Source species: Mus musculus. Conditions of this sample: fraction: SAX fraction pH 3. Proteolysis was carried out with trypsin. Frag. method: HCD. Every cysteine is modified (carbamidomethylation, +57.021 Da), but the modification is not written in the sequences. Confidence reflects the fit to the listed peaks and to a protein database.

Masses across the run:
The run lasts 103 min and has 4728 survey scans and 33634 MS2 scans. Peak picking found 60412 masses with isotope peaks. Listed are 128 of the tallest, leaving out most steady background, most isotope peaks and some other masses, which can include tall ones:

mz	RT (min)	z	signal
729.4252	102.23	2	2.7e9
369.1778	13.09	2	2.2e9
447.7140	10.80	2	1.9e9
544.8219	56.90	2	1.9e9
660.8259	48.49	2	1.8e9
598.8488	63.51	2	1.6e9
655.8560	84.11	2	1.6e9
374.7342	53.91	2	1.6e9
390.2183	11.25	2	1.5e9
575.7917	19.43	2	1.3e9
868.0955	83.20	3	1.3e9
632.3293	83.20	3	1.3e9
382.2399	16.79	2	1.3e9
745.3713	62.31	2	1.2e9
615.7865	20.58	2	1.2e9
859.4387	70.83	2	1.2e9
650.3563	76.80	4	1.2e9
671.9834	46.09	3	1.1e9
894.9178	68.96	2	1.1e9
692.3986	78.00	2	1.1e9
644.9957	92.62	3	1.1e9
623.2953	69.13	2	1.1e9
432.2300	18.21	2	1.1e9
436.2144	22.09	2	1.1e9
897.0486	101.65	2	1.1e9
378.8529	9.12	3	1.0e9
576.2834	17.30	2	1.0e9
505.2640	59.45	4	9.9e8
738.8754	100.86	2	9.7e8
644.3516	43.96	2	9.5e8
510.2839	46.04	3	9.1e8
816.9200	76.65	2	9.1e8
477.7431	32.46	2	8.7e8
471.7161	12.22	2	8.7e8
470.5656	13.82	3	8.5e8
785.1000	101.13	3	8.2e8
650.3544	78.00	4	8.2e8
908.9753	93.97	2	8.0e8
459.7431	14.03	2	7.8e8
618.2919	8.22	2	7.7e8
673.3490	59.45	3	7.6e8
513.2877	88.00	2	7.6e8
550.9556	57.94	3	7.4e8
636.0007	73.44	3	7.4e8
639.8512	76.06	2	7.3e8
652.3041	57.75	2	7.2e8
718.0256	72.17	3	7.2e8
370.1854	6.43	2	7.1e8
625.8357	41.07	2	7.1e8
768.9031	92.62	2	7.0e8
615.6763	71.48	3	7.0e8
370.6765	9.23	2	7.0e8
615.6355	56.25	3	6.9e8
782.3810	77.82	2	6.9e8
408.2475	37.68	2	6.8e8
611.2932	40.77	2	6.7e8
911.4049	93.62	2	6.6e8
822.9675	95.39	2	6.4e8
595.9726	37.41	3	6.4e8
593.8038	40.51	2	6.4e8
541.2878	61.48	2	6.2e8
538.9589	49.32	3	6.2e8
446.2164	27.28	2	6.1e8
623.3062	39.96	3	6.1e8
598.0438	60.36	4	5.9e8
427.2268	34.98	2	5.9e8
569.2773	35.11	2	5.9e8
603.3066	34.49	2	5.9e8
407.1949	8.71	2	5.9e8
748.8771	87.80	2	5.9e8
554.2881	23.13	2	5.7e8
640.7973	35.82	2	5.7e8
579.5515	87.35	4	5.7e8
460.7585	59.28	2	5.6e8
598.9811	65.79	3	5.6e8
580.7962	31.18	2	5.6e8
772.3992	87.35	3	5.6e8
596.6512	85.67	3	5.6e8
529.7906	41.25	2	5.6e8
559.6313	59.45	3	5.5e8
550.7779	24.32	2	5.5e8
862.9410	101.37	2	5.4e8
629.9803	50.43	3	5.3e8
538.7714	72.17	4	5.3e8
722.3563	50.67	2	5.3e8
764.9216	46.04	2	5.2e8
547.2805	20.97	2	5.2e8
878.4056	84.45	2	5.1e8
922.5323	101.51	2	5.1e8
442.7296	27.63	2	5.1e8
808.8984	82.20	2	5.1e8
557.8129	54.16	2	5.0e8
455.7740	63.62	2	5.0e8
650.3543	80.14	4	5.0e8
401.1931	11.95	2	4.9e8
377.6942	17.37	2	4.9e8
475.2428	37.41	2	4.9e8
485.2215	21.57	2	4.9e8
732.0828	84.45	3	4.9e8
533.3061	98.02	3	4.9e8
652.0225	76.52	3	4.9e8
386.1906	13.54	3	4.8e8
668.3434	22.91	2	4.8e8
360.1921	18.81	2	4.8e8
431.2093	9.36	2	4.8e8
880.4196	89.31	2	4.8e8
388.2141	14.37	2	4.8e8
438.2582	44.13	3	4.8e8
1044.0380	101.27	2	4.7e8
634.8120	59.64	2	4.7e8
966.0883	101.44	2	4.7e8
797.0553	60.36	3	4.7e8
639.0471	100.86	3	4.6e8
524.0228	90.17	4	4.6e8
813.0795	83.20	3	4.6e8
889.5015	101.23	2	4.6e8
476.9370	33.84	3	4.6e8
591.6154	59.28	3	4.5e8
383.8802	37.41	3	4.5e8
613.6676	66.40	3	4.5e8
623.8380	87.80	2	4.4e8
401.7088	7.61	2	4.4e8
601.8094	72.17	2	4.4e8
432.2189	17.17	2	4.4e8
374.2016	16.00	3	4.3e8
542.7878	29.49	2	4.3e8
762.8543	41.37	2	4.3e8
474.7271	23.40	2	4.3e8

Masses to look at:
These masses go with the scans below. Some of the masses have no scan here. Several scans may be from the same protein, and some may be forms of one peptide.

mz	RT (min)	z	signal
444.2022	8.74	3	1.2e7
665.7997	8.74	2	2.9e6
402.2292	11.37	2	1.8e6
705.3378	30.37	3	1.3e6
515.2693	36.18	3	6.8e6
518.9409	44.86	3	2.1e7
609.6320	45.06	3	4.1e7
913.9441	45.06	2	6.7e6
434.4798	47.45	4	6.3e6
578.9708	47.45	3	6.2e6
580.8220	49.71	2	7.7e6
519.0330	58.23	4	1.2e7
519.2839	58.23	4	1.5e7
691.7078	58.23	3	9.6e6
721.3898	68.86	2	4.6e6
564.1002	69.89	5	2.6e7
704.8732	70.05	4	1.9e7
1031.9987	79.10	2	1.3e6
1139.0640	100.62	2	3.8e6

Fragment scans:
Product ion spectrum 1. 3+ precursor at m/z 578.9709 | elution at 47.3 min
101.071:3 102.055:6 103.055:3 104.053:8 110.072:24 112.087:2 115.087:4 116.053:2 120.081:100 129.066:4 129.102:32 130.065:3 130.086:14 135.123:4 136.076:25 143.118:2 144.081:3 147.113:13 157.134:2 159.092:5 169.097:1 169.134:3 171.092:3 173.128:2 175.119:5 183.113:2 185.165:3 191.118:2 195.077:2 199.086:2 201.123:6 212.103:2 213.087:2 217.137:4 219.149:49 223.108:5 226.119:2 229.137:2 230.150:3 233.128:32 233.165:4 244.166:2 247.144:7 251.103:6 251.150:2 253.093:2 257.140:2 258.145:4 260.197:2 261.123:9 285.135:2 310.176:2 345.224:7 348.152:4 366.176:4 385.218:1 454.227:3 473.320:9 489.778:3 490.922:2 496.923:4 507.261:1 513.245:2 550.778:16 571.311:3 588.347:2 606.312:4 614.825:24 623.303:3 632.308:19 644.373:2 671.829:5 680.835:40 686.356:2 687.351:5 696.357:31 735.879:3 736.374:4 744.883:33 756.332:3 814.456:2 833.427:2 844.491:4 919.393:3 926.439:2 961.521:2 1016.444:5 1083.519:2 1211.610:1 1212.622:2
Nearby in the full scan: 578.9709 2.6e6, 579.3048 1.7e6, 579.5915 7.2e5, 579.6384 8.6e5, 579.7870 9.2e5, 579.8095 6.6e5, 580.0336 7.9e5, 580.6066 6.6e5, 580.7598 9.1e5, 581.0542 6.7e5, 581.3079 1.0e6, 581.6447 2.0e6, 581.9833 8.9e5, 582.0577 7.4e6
Top candidate: FVPYSYFSRDVARK
How sure: very strong
Annotation:
immonium R-NH3	112.09
immonium F	120.08
y1-H2O	129.10
y1-NH3	130.09
immonium Y	136.08
y1	147.11
a2	219.15
YS-CO internal	223.11
PY-CO internal	233.13
b2	247.14
YS internal	251.10
PY internal	261.12
y4	473.32
y8^2	489.78
y12^3	496.92
b4	507.26
y9^2	571.31
y5	588.35
y10-NH3^2	606.31
y10^2	614.83
y11-H2O^2	687.35
y11^2	696.36
y12-H2O^2	735.88
y12-NH3^2	736.37
y12^2	744.88
y7-NH3	814.46
y8-NH3	961.52
y10-NH3	1211.61

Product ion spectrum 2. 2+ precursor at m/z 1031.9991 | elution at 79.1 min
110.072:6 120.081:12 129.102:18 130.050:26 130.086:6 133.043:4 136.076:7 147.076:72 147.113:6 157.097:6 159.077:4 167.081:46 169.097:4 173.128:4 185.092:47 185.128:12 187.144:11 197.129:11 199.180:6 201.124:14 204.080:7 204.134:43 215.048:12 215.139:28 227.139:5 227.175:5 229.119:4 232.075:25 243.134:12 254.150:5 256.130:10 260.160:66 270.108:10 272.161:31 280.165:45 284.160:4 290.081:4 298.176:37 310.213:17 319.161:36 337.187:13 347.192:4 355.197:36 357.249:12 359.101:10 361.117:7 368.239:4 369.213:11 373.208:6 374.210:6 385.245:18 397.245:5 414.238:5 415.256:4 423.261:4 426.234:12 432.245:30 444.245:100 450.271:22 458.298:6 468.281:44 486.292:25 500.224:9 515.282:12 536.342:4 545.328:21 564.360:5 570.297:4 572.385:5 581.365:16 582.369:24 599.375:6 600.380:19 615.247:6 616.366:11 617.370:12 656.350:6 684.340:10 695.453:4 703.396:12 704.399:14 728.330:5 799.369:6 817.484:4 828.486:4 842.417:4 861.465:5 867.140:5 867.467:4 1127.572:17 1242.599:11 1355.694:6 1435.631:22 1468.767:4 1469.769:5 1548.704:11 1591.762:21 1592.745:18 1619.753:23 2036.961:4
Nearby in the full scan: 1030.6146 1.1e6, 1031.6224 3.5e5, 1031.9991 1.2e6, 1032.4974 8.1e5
Top candidate: ACESFLLDNRNDLAPSLQ
How sure: very strong
Annotation:
immonium F	120.08
y1-NH3	130.05
immonium C(cam)	133.04
y1	147.08
a2	204.08
b2	232.08
y2-NH3	243.13
APS internal	256.13
y2	260.16
PSL-H2O internal	280.17
PSL internal	298.18
y3	347.19
b3	361.12
LAPS internal	369.21
y4-H2O	426.23
y4	444.25
DNRN internal	500.22
y5	515.28
y10	1127.57
y11	1242.60
y12	1355.69
b12	1435.63
y13	1468.77
y13 isotope	1469.77
b13	1548.70
a14	1591.76
b14	1619.75

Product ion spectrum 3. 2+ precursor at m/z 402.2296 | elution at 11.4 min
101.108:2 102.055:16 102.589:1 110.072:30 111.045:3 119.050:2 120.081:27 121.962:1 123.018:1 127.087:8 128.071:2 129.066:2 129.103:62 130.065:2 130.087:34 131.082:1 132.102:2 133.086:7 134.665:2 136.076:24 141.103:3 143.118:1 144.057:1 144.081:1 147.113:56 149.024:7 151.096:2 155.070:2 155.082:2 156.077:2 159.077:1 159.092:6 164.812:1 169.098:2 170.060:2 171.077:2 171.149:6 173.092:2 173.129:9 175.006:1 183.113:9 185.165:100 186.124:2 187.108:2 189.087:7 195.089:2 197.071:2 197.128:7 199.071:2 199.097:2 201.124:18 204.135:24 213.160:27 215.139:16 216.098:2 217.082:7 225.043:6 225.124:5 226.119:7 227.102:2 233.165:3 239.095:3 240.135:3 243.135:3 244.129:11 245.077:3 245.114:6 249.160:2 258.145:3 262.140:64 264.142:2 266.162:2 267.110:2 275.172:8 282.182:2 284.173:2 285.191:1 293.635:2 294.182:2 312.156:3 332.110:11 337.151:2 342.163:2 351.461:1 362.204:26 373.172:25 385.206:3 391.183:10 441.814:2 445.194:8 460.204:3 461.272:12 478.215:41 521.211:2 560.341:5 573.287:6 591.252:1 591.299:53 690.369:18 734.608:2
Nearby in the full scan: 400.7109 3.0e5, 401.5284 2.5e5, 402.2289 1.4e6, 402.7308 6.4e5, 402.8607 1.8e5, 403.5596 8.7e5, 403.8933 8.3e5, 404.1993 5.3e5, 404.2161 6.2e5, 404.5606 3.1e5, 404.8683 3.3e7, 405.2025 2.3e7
Top candidate: IVLSEDK
How sure: very strong
Annotation:
immonium K	101.11
immonium E	102.06
y1-H2O	129.10
y1-NH3	130.09
y1	147.11
LS-CO internal	173.13
LS-H2O internal	183.11
a2	185.17
SE-CO internal	189.09
SE-H2O internal	199.07
LS internal	201.12
b2	213.16
SE internal	217.08
y2-H2O	244.13
ED internal	245.08
y2-NH3	245.11
y2	262.14
SED internal	332.11
y3-H2O	373.17
y3	391.18
LSED internal	445.19
y4-H2O	460.20
y4	478.22
y5-H2O	573.29
y5	591.30
y6	690.37

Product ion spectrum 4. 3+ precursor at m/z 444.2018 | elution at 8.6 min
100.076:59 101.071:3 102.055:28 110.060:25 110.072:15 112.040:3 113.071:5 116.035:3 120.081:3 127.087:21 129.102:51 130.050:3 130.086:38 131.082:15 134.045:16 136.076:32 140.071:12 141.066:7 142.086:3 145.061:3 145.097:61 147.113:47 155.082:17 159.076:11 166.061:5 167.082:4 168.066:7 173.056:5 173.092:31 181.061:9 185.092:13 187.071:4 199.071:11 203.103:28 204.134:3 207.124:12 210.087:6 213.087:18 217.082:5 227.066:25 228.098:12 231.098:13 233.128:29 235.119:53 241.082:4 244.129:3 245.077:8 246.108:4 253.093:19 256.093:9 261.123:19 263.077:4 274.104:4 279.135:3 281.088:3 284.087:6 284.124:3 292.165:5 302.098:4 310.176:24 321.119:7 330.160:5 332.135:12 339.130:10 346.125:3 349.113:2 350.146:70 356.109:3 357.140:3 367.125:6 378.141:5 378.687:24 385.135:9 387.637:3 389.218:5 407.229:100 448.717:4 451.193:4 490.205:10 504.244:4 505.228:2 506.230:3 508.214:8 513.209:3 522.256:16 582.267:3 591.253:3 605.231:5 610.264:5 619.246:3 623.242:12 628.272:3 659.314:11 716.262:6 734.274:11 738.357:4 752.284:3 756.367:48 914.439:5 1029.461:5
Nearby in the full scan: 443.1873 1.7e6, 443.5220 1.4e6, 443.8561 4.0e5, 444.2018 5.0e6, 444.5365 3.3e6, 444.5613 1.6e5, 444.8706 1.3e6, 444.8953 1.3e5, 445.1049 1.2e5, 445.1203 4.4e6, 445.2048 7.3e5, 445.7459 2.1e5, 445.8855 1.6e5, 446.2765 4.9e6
Top candidate: ATEDGTPHDPYK
How sure: very strong
Annotation:
immonium E	102.06
immonium H	110.07
y1-H2O	129.10
y1-NH3	130.09
immonium Y	136.08
a2	145.10
y1	147.11
b2-H2O	155.08
b2	173.09
DGT-H2O internal	256.09
DGT internal	274.10
EDG-H2O internal	284.09
b3-H2O	284.12
y2-H2O	292.17
EDG internal	302.10
y2	310.18
y5^2	330.16
TED internal	346.13
PHD internal	350.15
y6^2	378.69
y3-H2O	389.22
y3	407.23
y8-H2O^2	448.72
TPHD internal	451.19
y4-H2O	504.24
y4-NH3	505.23
y9-H2O^2	506.23
HDPY internal	513.21
y4	522.26
PHDPY internal	610.26
y5	659.31
y6-H2O	738.36
y6	756.37
y8	914.44
y9	1029.46

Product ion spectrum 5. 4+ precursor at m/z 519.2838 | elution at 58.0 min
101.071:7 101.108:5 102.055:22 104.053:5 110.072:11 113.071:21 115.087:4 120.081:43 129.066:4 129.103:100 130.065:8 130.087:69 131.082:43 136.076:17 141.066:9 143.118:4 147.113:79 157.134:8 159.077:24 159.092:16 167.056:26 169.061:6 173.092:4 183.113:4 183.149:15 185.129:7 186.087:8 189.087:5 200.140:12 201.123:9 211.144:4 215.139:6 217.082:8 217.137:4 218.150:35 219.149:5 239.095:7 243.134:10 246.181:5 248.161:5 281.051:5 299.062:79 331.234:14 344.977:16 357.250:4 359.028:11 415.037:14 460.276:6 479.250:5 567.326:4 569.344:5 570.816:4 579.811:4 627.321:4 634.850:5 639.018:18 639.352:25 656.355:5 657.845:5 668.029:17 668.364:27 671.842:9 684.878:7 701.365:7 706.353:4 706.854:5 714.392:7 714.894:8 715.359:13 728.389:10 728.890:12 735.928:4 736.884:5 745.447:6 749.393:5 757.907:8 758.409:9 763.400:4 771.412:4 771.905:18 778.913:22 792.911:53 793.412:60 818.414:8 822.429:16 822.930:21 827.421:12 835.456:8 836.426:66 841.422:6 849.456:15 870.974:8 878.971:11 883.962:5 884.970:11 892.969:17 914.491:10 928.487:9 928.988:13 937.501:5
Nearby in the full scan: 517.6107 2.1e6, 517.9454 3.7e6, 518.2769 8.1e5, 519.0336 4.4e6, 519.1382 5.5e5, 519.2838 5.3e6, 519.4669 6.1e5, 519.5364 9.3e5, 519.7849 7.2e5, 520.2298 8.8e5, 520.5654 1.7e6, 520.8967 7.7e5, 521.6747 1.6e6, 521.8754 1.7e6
Top candidate: ASSEVERQRWVTALELAK via the M+1 peak
How sure: very strong
Annotation:
immonium Q	101.07
immonium K	101.11
immonium E	102.06
y1-H2O	129.10
y1-NH3	130.09
a2	131.08
b2-H2O	141.07
y1	147.11
b2	159.08
immonium W	159.09
y2-H2O	200.14
y2-NH3	201.12
y2	218.15
y3	331.23
y4	460.28
y16^3	639.02
y16^3 isotope	639.35
y17^3	668.03
y17^3 isotope	668.36
b12-H2O^2	706.35
b12-NH3^2	706.85
b12^2	715.36
y12^2	735.93
y7	745.45
b16^2	928.49
b16^2 isotope	928.99

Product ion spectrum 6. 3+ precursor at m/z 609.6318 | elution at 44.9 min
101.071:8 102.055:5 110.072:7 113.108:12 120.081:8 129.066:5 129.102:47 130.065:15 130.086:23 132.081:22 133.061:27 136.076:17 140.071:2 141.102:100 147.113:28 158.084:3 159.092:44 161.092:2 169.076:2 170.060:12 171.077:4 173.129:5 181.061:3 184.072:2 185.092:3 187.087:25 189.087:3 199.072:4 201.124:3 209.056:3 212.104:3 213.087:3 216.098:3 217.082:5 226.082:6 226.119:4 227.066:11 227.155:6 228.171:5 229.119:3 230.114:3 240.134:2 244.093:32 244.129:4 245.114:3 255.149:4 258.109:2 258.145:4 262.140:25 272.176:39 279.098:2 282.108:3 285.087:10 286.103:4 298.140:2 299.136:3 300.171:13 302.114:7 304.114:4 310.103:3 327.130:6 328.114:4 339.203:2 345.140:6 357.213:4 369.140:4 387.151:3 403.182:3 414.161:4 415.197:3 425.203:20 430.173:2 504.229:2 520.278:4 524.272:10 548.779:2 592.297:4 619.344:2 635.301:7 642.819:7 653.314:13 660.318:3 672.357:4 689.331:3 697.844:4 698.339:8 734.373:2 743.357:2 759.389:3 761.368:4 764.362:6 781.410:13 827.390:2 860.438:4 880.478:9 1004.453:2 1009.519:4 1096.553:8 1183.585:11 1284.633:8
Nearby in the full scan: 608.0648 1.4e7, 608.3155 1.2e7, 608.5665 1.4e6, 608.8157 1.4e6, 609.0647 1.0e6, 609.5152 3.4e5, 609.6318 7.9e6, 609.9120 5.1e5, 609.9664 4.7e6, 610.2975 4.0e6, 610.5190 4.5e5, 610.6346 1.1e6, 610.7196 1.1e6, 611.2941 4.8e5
Top candidate: LWDQTSSEVKEVYDK
How sure: very strong
Annotation:
immonium Q	101.07
immonium E	102.06
y1-H2O	129.10
y1-NH3	130.09
immonium Y	136.08
y1	147.11
immonium W	159.09
y2-H2O	244.13
y2-NH3	245.11
y2	262.14
a2	272.18
SSE-H2O internal	286.10
b2	300.17
SSE internal	304.11
DQT-H2O internal	327.13
EVK-H2O internal	339.20
DQT internal	345.14
EVK internal	357.21
SSEV internal	403.18
b3	415.20
y3	425.20
WDQ internal	430.17
KEVY internal	520.28
y4	524.27
y9^2	548.78
y10^2	592.30
y5-H2O	635.30
y11^2	642.82
y5	653.31
y12-H2O^2	697.84
y12-NH3^2	698.34
y13^2	764.36
y6	781.41
y7	880.48
y8	1009.52
y9	1096.55
y10	1183.59
y11	1284.63

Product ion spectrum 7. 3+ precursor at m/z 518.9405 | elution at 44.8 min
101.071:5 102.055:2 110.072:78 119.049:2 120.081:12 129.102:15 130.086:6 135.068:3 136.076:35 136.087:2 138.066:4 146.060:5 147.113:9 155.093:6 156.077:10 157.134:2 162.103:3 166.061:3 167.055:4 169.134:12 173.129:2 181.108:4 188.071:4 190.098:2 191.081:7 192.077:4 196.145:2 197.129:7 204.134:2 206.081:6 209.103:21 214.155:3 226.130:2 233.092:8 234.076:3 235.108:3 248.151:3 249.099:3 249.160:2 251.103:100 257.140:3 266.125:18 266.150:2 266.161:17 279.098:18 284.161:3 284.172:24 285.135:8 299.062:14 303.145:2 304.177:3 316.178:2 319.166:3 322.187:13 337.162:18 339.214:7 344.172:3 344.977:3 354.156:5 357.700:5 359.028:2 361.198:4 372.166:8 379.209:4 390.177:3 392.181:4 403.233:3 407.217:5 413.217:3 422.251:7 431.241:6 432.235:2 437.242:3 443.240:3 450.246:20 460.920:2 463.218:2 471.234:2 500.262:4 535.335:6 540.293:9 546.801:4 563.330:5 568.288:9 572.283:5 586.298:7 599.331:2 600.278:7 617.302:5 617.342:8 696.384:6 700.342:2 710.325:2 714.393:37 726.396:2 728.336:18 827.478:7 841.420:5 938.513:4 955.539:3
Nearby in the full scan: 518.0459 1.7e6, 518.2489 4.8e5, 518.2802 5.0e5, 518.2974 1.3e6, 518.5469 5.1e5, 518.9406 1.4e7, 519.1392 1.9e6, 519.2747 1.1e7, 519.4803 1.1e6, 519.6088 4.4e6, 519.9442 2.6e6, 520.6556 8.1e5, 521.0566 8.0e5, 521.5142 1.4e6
Top candidate: DYLAHQIPVSFHK
How sure: very strong
Annotation:
immonium Q	101.07
immonium H	110.07
immonium F	120.08
y1-H2O	129.10
y1-NH3	130.09
immonium Y	136.08
y1	147.11
PV-CO internal	169.13
AH-CO internal	181.11
PV internal	197.13
AH internal	209.10
SF internal	235.11
a2	251.10
FH-CO internal	257.14
HQ internal	266.13
PVS-H2O internal	266.15
y2-H2O	266.16
b2	279.10
PVS internal	284.16
y2	284.17
FH internal	285.14
LAH internal	322.19
AHQ internal	337.16
SFH-H2O internal	354.16
y6^2	357.70
SFH internal	372.17
HQI internal	379.21
b3	392.18
y3	431.24
LAHQ internal	450.25
b4	463.22
VSFH internal	471.23
y4-H2O	500.26
y9^2	546.80
PVSFH internal	568.29
a5	572.28
y5-H2O	599.33
b5	600.28
y5	617.34
y6-H2O	696.38
a6	700.34
b6-H2O	710.33
y6	714.39
b6	728.34
y7	827.48
b7	841.42
y8-NH3	938.51
y8	955.54

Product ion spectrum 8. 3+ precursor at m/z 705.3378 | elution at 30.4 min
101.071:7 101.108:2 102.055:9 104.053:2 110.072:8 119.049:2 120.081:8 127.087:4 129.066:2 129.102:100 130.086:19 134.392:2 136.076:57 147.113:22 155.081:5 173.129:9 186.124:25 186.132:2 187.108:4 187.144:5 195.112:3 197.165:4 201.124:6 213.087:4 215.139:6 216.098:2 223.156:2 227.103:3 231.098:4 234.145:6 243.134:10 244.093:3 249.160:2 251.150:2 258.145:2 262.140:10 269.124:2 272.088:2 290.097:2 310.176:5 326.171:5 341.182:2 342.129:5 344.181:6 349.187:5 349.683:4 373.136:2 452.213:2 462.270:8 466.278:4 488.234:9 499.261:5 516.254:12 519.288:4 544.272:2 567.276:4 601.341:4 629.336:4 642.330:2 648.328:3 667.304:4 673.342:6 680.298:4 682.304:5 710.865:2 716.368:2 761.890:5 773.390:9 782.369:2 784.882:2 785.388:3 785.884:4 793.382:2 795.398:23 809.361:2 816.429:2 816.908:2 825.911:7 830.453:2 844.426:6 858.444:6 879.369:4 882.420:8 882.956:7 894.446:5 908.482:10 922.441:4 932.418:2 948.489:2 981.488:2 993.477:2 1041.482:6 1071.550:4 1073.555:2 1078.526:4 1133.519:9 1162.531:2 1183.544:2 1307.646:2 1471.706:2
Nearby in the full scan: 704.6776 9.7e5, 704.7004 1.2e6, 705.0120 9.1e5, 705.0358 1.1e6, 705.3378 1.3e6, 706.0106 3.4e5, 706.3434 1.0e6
Top candidate: RTGSNISGASSDVSLDEQYK
How sure: very strong
Annotation:
immonium Q	101.07
immonium K	101.11
immonium E	102.06
y1-H2O	129.10
y1-NH3	130.09
immonium Y	136.08
y1	147.11
SGA internal	216.10
ISG internal	258.15
SSD-H2O internal	272.09
SSD internal	290.10
y2	310.18
b7-H2O^2	349.68
DEQ internal	373.14
b5	516.25
y4	567.28
a6	601.34
b6	629.34
y5	682.30
b7	716.37
b8	773.39
a9	816.43
b9	844.43
y7	882.42
y8	981.49
b12	1133.52
y10	1183.54
Apparently also in the isolation window: KTEQGPPSSEYIFERESK (3+, m/z 704.68): y2 234.15, y4 519.29, b5 544.27, y5 648.33, y6 795.40, y7 908.48, b10 1041.48, y8 1071.55, y12 1471.71

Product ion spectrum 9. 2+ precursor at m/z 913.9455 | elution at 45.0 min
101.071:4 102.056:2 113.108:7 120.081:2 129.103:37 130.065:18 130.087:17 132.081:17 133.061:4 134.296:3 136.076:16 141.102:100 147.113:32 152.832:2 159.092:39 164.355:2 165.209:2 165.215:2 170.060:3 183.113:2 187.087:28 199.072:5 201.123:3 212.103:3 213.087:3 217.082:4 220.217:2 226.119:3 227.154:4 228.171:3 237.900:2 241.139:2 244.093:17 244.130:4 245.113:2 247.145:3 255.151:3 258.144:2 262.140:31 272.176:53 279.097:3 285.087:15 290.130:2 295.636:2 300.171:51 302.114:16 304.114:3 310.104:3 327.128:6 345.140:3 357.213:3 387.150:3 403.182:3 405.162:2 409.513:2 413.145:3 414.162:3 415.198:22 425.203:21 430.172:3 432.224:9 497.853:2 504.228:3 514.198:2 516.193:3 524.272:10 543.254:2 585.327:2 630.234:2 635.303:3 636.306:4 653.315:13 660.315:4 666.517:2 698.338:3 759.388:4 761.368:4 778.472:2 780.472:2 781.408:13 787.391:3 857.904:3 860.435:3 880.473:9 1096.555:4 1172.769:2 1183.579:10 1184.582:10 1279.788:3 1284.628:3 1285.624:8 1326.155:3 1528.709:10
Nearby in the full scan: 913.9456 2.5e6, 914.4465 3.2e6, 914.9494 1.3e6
The same neutral mass as scan 6, in a different charge state and at about the same time. Shared peaks include that scan's y3, y4, y5, y6, y7, y9, y10 and y11.
Top candidate: LWDQTSSEVKEVYDK
How sure: very strong
Annotation:
immonium Q	101.07
immonium E	102.06
y1-H2O	129.10
y1-NH3	130.09
immonium Y	136.08
y1	147.11
immonium W	159.09
SE-H2O internal	199.07
SE internal	217.08
VK internal	228.17
DQ internal	244.09
y2-H2O	244.13
y2-NH3	245.11
KE internal	258.14
y2	262.14
a2	272.18
YD internal	279.10
b2	300.17
WD internal	302.11
SSE internal	304.11
DQT-H2O internal	327.13
DQT internal	345.14
EVK internal	357.21
SSEV internal	403.18
TSSE internal	405.16
b3	415.20
y3	425.20
WDQ internal	430.17
y7-NH3^2	432.22
y4	524.27
b4	543.25
y5-H2O	635.30
y5	653.32
y12-NH3^2	698.34
y6	781.41
y7	880.47
y9	1096.56
y10	1183.58
y10 isotope	1184.58
y11	1284.63

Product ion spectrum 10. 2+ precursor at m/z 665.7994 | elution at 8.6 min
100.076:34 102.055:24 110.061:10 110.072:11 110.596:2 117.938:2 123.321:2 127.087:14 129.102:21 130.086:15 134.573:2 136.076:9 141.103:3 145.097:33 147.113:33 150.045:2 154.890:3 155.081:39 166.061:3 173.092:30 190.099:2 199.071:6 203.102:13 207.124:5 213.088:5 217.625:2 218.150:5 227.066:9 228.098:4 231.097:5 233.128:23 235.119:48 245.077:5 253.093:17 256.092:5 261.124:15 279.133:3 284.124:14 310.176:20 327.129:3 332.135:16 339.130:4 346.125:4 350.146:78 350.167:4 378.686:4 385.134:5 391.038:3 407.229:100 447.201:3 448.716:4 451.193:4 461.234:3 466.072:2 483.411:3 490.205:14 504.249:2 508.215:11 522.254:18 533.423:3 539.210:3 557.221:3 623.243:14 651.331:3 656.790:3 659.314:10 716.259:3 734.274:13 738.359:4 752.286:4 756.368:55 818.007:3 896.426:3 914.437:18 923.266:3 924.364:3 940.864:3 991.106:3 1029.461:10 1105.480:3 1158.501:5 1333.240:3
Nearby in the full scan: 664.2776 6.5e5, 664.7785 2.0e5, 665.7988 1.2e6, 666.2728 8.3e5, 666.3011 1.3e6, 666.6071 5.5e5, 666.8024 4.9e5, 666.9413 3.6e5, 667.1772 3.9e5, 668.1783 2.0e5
The same neutral mass as scan 4, at another charge and at about the same time. Recurring here: that scan's y2, y3, y4, y5, y6, y6^2, y8 and y9.
Top candidate: ATEDGTPHDPYK
How sure: very strong
Annotation:
immonium E	102.06
immonium H	110.07
y1-H2O	129.10
y1-NH3	130.09
immonium Y	136.08
a2	145.10
y1	147.11
b2-H2O	155.08
b2	173.09
TE-CO internal	203.10
PH-CO internal	207.12
DP internal	213.09
ED-H2O internal	227.07
TE internal	231.10
PY-CO internal	233.13
PH internal	235.12
ED internal	245.08
HD internal	253.09
PY internal	261.12
b3-H2O	284.12
y2	310.18
TED internal	346.13
PHD internal	350.15
y6^2	378.69
y3	407.23
PHDP internal	447.20
y8-H2O^2	448.72
TPHD internal	451.19
y4-H2O	504.25
y4	522.25
b6-H2O	557.22
prec-H2O^2	656.79
y5	659.31
y6-H2O	738.36
y6	756.37
y8-H2O	896.43
y8	914.44
b9	924.36
y9	1029.46
y10	1158.50

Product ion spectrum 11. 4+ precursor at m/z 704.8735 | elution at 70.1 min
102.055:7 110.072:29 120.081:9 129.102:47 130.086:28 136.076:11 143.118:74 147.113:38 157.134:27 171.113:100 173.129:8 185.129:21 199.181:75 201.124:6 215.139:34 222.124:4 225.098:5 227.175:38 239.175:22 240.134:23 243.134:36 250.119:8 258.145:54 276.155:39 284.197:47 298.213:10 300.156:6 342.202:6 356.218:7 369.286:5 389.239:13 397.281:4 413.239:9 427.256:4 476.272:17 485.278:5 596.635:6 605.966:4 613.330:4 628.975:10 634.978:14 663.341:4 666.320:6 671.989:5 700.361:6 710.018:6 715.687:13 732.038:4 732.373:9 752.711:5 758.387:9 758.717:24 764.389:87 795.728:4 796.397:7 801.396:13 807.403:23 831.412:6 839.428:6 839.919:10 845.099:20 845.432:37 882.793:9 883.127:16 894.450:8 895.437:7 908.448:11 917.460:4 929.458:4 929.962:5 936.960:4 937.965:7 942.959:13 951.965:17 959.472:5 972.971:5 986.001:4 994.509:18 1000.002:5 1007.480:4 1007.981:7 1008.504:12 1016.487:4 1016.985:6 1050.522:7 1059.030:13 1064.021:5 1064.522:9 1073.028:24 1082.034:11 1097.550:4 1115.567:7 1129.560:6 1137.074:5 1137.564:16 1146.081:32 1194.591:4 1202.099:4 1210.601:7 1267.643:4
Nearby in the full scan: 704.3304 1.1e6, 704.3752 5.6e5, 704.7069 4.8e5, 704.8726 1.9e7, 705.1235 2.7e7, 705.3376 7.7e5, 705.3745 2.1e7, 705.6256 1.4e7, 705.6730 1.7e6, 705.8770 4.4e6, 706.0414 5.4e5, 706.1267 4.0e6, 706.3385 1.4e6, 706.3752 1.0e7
Top candidate: VAIIEPGGFRTNVSNYERLSHSIEK
How sure: very strong
Annotation:
immonium E	102.06
immonium H	110.07
immonium F	120.08
y1-H2O	129.10
y1-NH3	130.09
immonium Y	136.08
a2	143.12
y1	147.11
AI-CO internal	157.13
b2	171.11
LS-CO internal	173.13
AI internal	185.13
II-CO internal	199.18
LS internal	201.12
IE-CO internal	215.14
SH internal	225.10
II internal	227.18
IE internal	243.13
y2-H2O	258.15
y2	276.16
b3	284.20
AII internal	298.21
IIE internal	356.22
a4	369.29
y3	389.24
b4	397.28
AIIE internal	427.26
y4	476.27
y8^2	485.28
y5	613.33
y6	700.36
y19^3	732.04
y19^3 isotope	732.37
y20^3	764.39
y21^3	807.40
y22^3	845.10
y22^3 isotope	845.43
y23^3	882.79
y23^3 isotope	883.13
y19^2	1097.55
y20-H2O^2	1137.07
y20-NH3^2	1137.56
y20^2	1146.08
y21-NH3^2	1202.10
y21^2	1210.60

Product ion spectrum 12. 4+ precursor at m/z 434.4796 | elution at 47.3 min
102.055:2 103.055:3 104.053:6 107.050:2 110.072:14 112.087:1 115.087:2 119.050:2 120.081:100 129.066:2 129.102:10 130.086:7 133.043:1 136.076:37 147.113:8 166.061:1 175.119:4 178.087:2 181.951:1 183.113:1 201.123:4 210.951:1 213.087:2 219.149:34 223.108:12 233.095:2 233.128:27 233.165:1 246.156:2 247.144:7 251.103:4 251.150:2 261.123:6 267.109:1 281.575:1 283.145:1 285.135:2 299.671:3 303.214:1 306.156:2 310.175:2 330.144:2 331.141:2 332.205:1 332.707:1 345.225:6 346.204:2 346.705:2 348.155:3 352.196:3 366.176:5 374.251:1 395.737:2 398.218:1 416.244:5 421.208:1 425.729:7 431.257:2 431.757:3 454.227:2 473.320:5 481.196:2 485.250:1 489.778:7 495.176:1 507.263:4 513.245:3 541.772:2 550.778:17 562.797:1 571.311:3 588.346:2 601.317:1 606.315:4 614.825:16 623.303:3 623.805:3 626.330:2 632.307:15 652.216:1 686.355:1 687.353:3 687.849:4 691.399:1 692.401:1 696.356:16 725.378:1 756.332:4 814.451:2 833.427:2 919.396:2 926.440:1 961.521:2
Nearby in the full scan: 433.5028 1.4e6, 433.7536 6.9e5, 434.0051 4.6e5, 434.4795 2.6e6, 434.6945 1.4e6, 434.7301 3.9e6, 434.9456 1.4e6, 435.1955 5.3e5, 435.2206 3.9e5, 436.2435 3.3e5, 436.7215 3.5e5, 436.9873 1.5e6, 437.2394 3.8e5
Same neutral mass as scan 1, at another charge and at about the same time. Recurring here: that scan's b4, y1, y4, y5, y8^2, y9^2, y10^2 and y11^2.
Top candidate: FVPYSYFSRDVARK
How sure: very strong
Annotation:
immonium R-NH3	112.09
immonium F	120.08
y1-H2O	129.10
y1-NH3	130.09
immonium Y	136.08
y1	147.11
a2	219.15
YS-CO internal	223.11
PY-CO internal	233.13
b2	247.14
YS internal	251.10
PY internal	261.12
y2	303.21
PYS-H2O internal	330.14
PYS internal	348.16
y3	374.25
y7^2	416.24
y4	473.32
y8^2	489.78
b4	507.26
y9-NH3^2	562.80
y9^2	571.31
y5	588.35
y10-NH3^2	606.32
y10^2	614.83
y11-H2O^2	687.35
y11-NH3^2	687.85
y11^2	696.36
y7-NH3	814.45
y8-NH3	961.52

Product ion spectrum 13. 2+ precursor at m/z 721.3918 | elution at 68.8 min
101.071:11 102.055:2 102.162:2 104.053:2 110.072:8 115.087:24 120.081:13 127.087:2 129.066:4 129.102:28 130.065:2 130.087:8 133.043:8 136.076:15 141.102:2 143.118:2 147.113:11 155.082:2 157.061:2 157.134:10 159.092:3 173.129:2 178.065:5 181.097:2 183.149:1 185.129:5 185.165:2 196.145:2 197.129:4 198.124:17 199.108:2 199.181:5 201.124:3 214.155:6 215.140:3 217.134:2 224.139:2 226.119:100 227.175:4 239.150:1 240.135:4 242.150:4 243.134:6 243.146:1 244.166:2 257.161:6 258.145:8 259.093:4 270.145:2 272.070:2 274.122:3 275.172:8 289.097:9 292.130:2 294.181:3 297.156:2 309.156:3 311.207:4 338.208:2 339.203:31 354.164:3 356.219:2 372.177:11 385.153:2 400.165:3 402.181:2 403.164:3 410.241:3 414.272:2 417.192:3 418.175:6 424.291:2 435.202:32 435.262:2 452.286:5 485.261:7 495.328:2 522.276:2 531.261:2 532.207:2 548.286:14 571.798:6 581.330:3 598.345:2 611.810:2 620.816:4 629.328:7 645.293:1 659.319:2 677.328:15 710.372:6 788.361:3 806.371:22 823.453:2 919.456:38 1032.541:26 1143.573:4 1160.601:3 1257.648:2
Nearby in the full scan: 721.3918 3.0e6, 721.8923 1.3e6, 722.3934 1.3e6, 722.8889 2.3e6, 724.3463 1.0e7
Top candidate: LAPQILEEICQK
How sure: very strong
Annotation:
immonium Q	101.07
immonium E	102.06
y1-H2O	129.10
y1-NH3	130.09
immonium C(cam)	133.04
y1	147.11
a2	157.13
b2	185.13
y2-H2O	257.16
y2-NH3	258.15
y2	275.17
APQ internal	297.16
ILE-H2O internal	338.21
PQI internal	339.20
LEE-H2O internal	354.16
ILE internal	356.22
LEE internal	372.18
EIC-H2O internal	385.15
ICQ internal	402.18
EIC internal	403.16
b4	410.24
y3-H2O	417.19
y3-NH3	418.18
y3	435.20
PQIL internal	452.29
ILEE internal	485.26
y4-NH3	531.26
EEIC internal	532.21
y4	548.29
y9-H2O^2	571.80
PQILE internal	581.33
y10-NH3^2	620.82
y10^2	629.33
y5-H2O	659.32
y5	677.33
PQILEE internal	710.37
y6-H2O	788.36
y6	806.37
y7	919.46
y8	1032.54
y9-NH3	1143.57
y9	1160.60
y10	1257.65

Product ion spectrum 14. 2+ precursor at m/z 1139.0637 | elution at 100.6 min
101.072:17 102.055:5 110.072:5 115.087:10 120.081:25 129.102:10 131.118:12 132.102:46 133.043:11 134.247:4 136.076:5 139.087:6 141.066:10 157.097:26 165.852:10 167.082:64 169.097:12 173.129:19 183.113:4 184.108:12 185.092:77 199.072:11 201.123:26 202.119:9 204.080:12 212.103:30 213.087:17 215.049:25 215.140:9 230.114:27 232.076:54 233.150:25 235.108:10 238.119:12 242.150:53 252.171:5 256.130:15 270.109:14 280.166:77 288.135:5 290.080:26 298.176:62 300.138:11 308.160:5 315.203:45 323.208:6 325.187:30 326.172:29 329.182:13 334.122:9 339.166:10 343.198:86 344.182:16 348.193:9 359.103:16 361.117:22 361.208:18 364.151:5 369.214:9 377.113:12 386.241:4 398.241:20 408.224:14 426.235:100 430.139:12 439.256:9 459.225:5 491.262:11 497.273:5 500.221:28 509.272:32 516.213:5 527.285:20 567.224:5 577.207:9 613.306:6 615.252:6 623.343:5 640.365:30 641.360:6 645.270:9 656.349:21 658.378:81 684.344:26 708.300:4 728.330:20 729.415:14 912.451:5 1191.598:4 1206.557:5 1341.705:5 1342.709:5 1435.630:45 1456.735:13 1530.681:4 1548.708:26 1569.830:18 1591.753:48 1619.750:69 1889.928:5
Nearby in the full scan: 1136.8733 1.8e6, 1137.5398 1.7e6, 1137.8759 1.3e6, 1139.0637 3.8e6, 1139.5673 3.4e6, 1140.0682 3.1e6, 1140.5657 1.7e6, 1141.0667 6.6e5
Against scan 2, this peptide measures about 214.13 Da heavier. Recurring here: scan 2's b2, b3, b12, b13 and b14. Moved by the same mass: scan 2's y1 to 361.21 (y3 here), y4 to 658.38 (y6 here), y5 to 729.42 (y7 here), y10 to 1341.71 (y12 here), y11 to 1456.74 (y13 here).
Top candidate: ACESFLLDNRNDLAPSLQTL
How sure: very strong
Annotation:
immonium Q	101.07
immonium E	102.06
immonium F	120.08
y1	132.10
immonium C(cam)	133.04
a2	204.08
y2-H2O	215.14
b2	232.08
y2	233.15
APS-H2O internal	238.12
APS internal	256.13
PSL-H2O internal	280.17
PSL internal	298.18
SLQ internal	329.18
y3-H2O	343.20
y3-NH3	344.18
SFL internal	348.19
CES-H2O internal	359.10
b3	361.12
y3	361.21
ESF internal	364.15
LAPS internal	369.21
CES internal	377.11
PSLQ internal	426.24
b4-H2O	430.14
DNRN internal	500.22
PSLQT internal	527.29
b5-H2O	577.21
y6-H2O	640.37
y6	658.38
b6	708.30
y7	729.42
b10	1206.56
y12	1341.71
y12 isotope	1342.71
b12	1435.63
y13	1456.74
b13	1548.71
y14	1569.83
a14	1591.75
b14	1619.75

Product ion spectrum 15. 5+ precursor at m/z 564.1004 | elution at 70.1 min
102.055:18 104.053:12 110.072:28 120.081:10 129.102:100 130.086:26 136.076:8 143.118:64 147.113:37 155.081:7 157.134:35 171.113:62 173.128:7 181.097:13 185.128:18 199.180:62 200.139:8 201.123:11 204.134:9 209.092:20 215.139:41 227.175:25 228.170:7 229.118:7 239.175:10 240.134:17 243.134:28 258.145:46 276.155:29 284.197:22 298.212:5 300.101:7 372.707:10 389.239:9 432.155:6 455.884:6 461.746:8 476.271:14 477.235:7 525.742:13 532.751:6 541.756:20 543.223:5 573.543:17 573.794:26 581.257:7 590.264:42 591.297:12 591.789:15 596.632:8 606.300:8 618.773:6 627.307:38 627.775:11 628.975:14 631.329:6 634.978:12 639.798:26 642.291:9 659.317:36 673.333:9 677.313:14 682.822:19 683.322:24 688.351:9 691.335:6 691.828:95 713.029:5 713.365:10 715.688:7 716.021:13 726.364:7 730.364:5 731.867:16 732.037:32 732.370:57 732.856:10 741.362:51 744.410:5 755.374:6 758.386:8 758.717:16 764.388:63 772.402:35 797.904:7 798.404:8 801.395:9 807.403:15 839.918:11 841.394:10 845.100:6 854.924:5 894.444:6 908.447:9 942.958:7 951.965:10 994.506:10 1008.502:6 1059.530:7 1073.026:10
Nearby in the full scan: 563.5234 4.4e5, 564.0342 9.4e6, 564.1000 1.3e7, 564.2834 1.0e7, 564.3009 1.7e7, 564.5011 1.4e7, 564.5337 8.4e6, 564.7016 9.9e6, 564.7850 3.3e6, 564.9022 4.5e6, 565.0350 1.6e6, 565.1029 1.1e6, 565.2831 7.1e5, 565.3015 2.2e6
The same neutral mass as scan 11, at another charge and at about the same time. The peaks in common include scan 11's y1, y2, y3, y4, y19^3, y20^3, y21^3 and y22^3.
Top candidate: VAIIEPGGFRTNVSNYERLSHSIEK
How sure: very strong
Annotation:
immonium E	102.06
immonium H	110.07
immonium F	120.08
y1-H2O	129.10
y1-NH3	130.09
immonium Y	136.08
a2	143.12
y1	147.11
b2	171.11
y2-H2O	258.15
y2	276.16
b3	284.20
AII internal	298.21
y3	389.24
y4	476.27
y10^2	631.33
y11^2	688.35
y18^3	713.03
y18^3 isotope	713.37
y12^2	731.87
y19^3	732.04
y19^3 isotope	732.37
y20^3	764.39
y13-H2O^2	772.40
y21^3	807.40
y22^3	845.10

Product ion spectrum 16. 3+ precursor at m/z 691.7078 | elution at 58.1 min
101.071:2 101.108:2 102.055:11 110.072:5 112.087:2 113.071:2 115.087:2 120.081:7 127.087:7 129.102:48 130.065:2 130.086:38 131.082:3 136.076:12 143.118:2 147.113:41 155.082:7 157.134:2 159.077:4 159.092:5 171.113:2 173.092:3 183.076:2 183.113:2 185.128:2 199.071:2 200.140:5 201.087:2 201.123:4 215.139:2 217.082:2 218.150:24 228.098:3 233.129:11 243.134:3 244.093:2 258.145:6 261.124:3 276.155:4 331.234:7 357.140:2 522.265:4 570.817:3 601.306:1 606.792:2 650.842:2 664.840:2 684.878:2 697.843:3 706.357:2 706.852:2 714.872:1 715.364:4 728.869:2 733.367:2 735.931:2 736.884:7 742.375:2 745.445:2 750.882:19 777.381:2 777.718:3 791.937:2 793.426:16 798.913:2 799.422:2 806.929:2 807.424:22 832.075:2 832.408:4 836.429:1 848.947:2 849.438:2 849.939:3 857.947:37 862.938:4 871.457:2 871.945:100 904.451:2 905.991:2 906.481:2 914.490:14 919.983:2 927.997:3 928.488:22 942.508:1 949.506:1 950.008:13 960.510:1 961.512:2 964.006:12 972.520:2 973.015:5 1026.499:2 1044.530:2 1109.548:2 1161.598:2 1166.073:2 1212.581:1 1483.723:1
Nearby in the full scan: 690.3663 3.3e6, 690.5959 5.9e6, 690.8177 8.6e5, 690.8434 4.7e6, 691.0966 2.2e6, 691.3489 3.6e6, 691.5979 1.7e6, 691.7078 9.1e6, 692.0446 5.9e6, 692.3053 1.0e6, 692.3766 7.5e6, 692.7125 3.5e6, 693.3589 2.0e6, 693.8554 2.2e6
Top candidate: ASSEVERQRWVTALELAK
How sure: very strong
Annotation:
immonium Q	101.07
immonium K	101.11
immonium E	102.06
immonium R-NH3	112.09
y1-H2O	129.10
y1-NH3	130.09
a2	131.08
y1	147.11
TA-H2O internal	155.08
AL-CO internal	157.13
b2	159.08
immonium W	159.09
TA internal	173.09
AL internal	185.13
SE-H2O internal	199.07
y2-H2O	200.14
y2-NH3	201.12
LE-CO internal	215.14
SE internal	217.08
y2	218.15
b3-H2O	228.10
LE internal	243.13
y3	331.23
b4-H2O	357.14
b9^2	522.27
b10-NH3^2	606.79
b11^2	664.84
b12-H2O^2	706.36
b12-NH3^2	706.85
b12^2	715.36
y12^2	735.93
b13-NH3^2	742.38
y7	745.45
b13^2	750.88
y13-NH3^2	791.94
b14-NH3^2	798.91
b14-NH3^2 isotope	799.42
b14^2	807.42
b15-H2O^2	862.94
b15^2	871.95
y15-NH3^2	905.99
b16^2	928.49
y16-NH3^2	949.51
b17^2	964.01
b9-NH3	1026.50
b10-NH3	1212.58
b13-NH3	1483.72

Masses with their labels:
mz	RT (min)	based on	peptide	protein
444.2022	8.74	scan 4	ATEDGTPHDPYK	Osbp
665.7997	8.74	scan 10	ATEDGTPHDPYK	Osbp
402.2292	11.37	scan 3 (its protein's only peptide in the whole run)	IVLSEDK	Manba (rests on one peptide)
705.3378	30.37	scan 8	RTGSNISGASSDVSLDEQYK	Osbp
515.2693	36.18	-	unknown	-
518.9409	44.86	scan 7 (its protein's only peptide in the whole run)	DYLAHQIPVSFHK	B3glct (rests on one peptide)
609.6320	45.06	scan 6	LWDQTSSEVKEVYDK	Rdh7
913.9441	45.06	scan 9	LWDQTSSEVKEVYDK	Rdh7
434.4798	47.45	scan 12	FVPYSYFSRDVARK	Osbp
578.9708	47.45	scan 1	FVPYSYFSRDVARK	Osbp
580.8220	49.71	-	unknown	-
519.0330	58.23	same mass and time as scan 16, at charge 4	ASSEVERQRWVTALELAK	Osbp
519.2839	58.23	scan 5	ASSEVERQRWVTALELAK via the M+1 peak	Osbp
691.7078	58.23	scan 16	ASSEVERQRWVTALELAK	Osbp
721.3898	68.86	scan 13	LAPQILEEICQK	A1cf
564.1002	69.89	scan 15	VAIIEPGGFRTNVSNYERLSHSIEK	Rdh7
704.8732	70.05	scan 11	VAIIEPGGFRTNVSNYERLSHSIEK	Rdh7
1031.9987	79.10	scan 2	ACESFLLDNRNDLAPSLQ	Acot11
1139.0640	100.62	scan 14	ACESFLLDNRNDLAPSLQTL	Acot11

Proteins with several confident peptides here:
- Scans 1, 4, 5, 8, 10, 12 and 16: 4 peptides of Oxysterol-binding protein 1 (Osbp, Q3B7Z2). These scans cover residues 161-178, 374-393, 611-624 and 755-766 of its 805 residues.
- Scans 2 and 14: 2 peptides of Acyl-coenzyme A thioesterase 11 (Acot11, Q8VHQ9). These scans cover residues 575-594 of its 594 residues.
- Scans 6, 9, 11 and 15: 2 peptides of Retinol dehydrogenase 7 (Rdh7, O88451). These scans cover residues 200-239 of its 316 residues.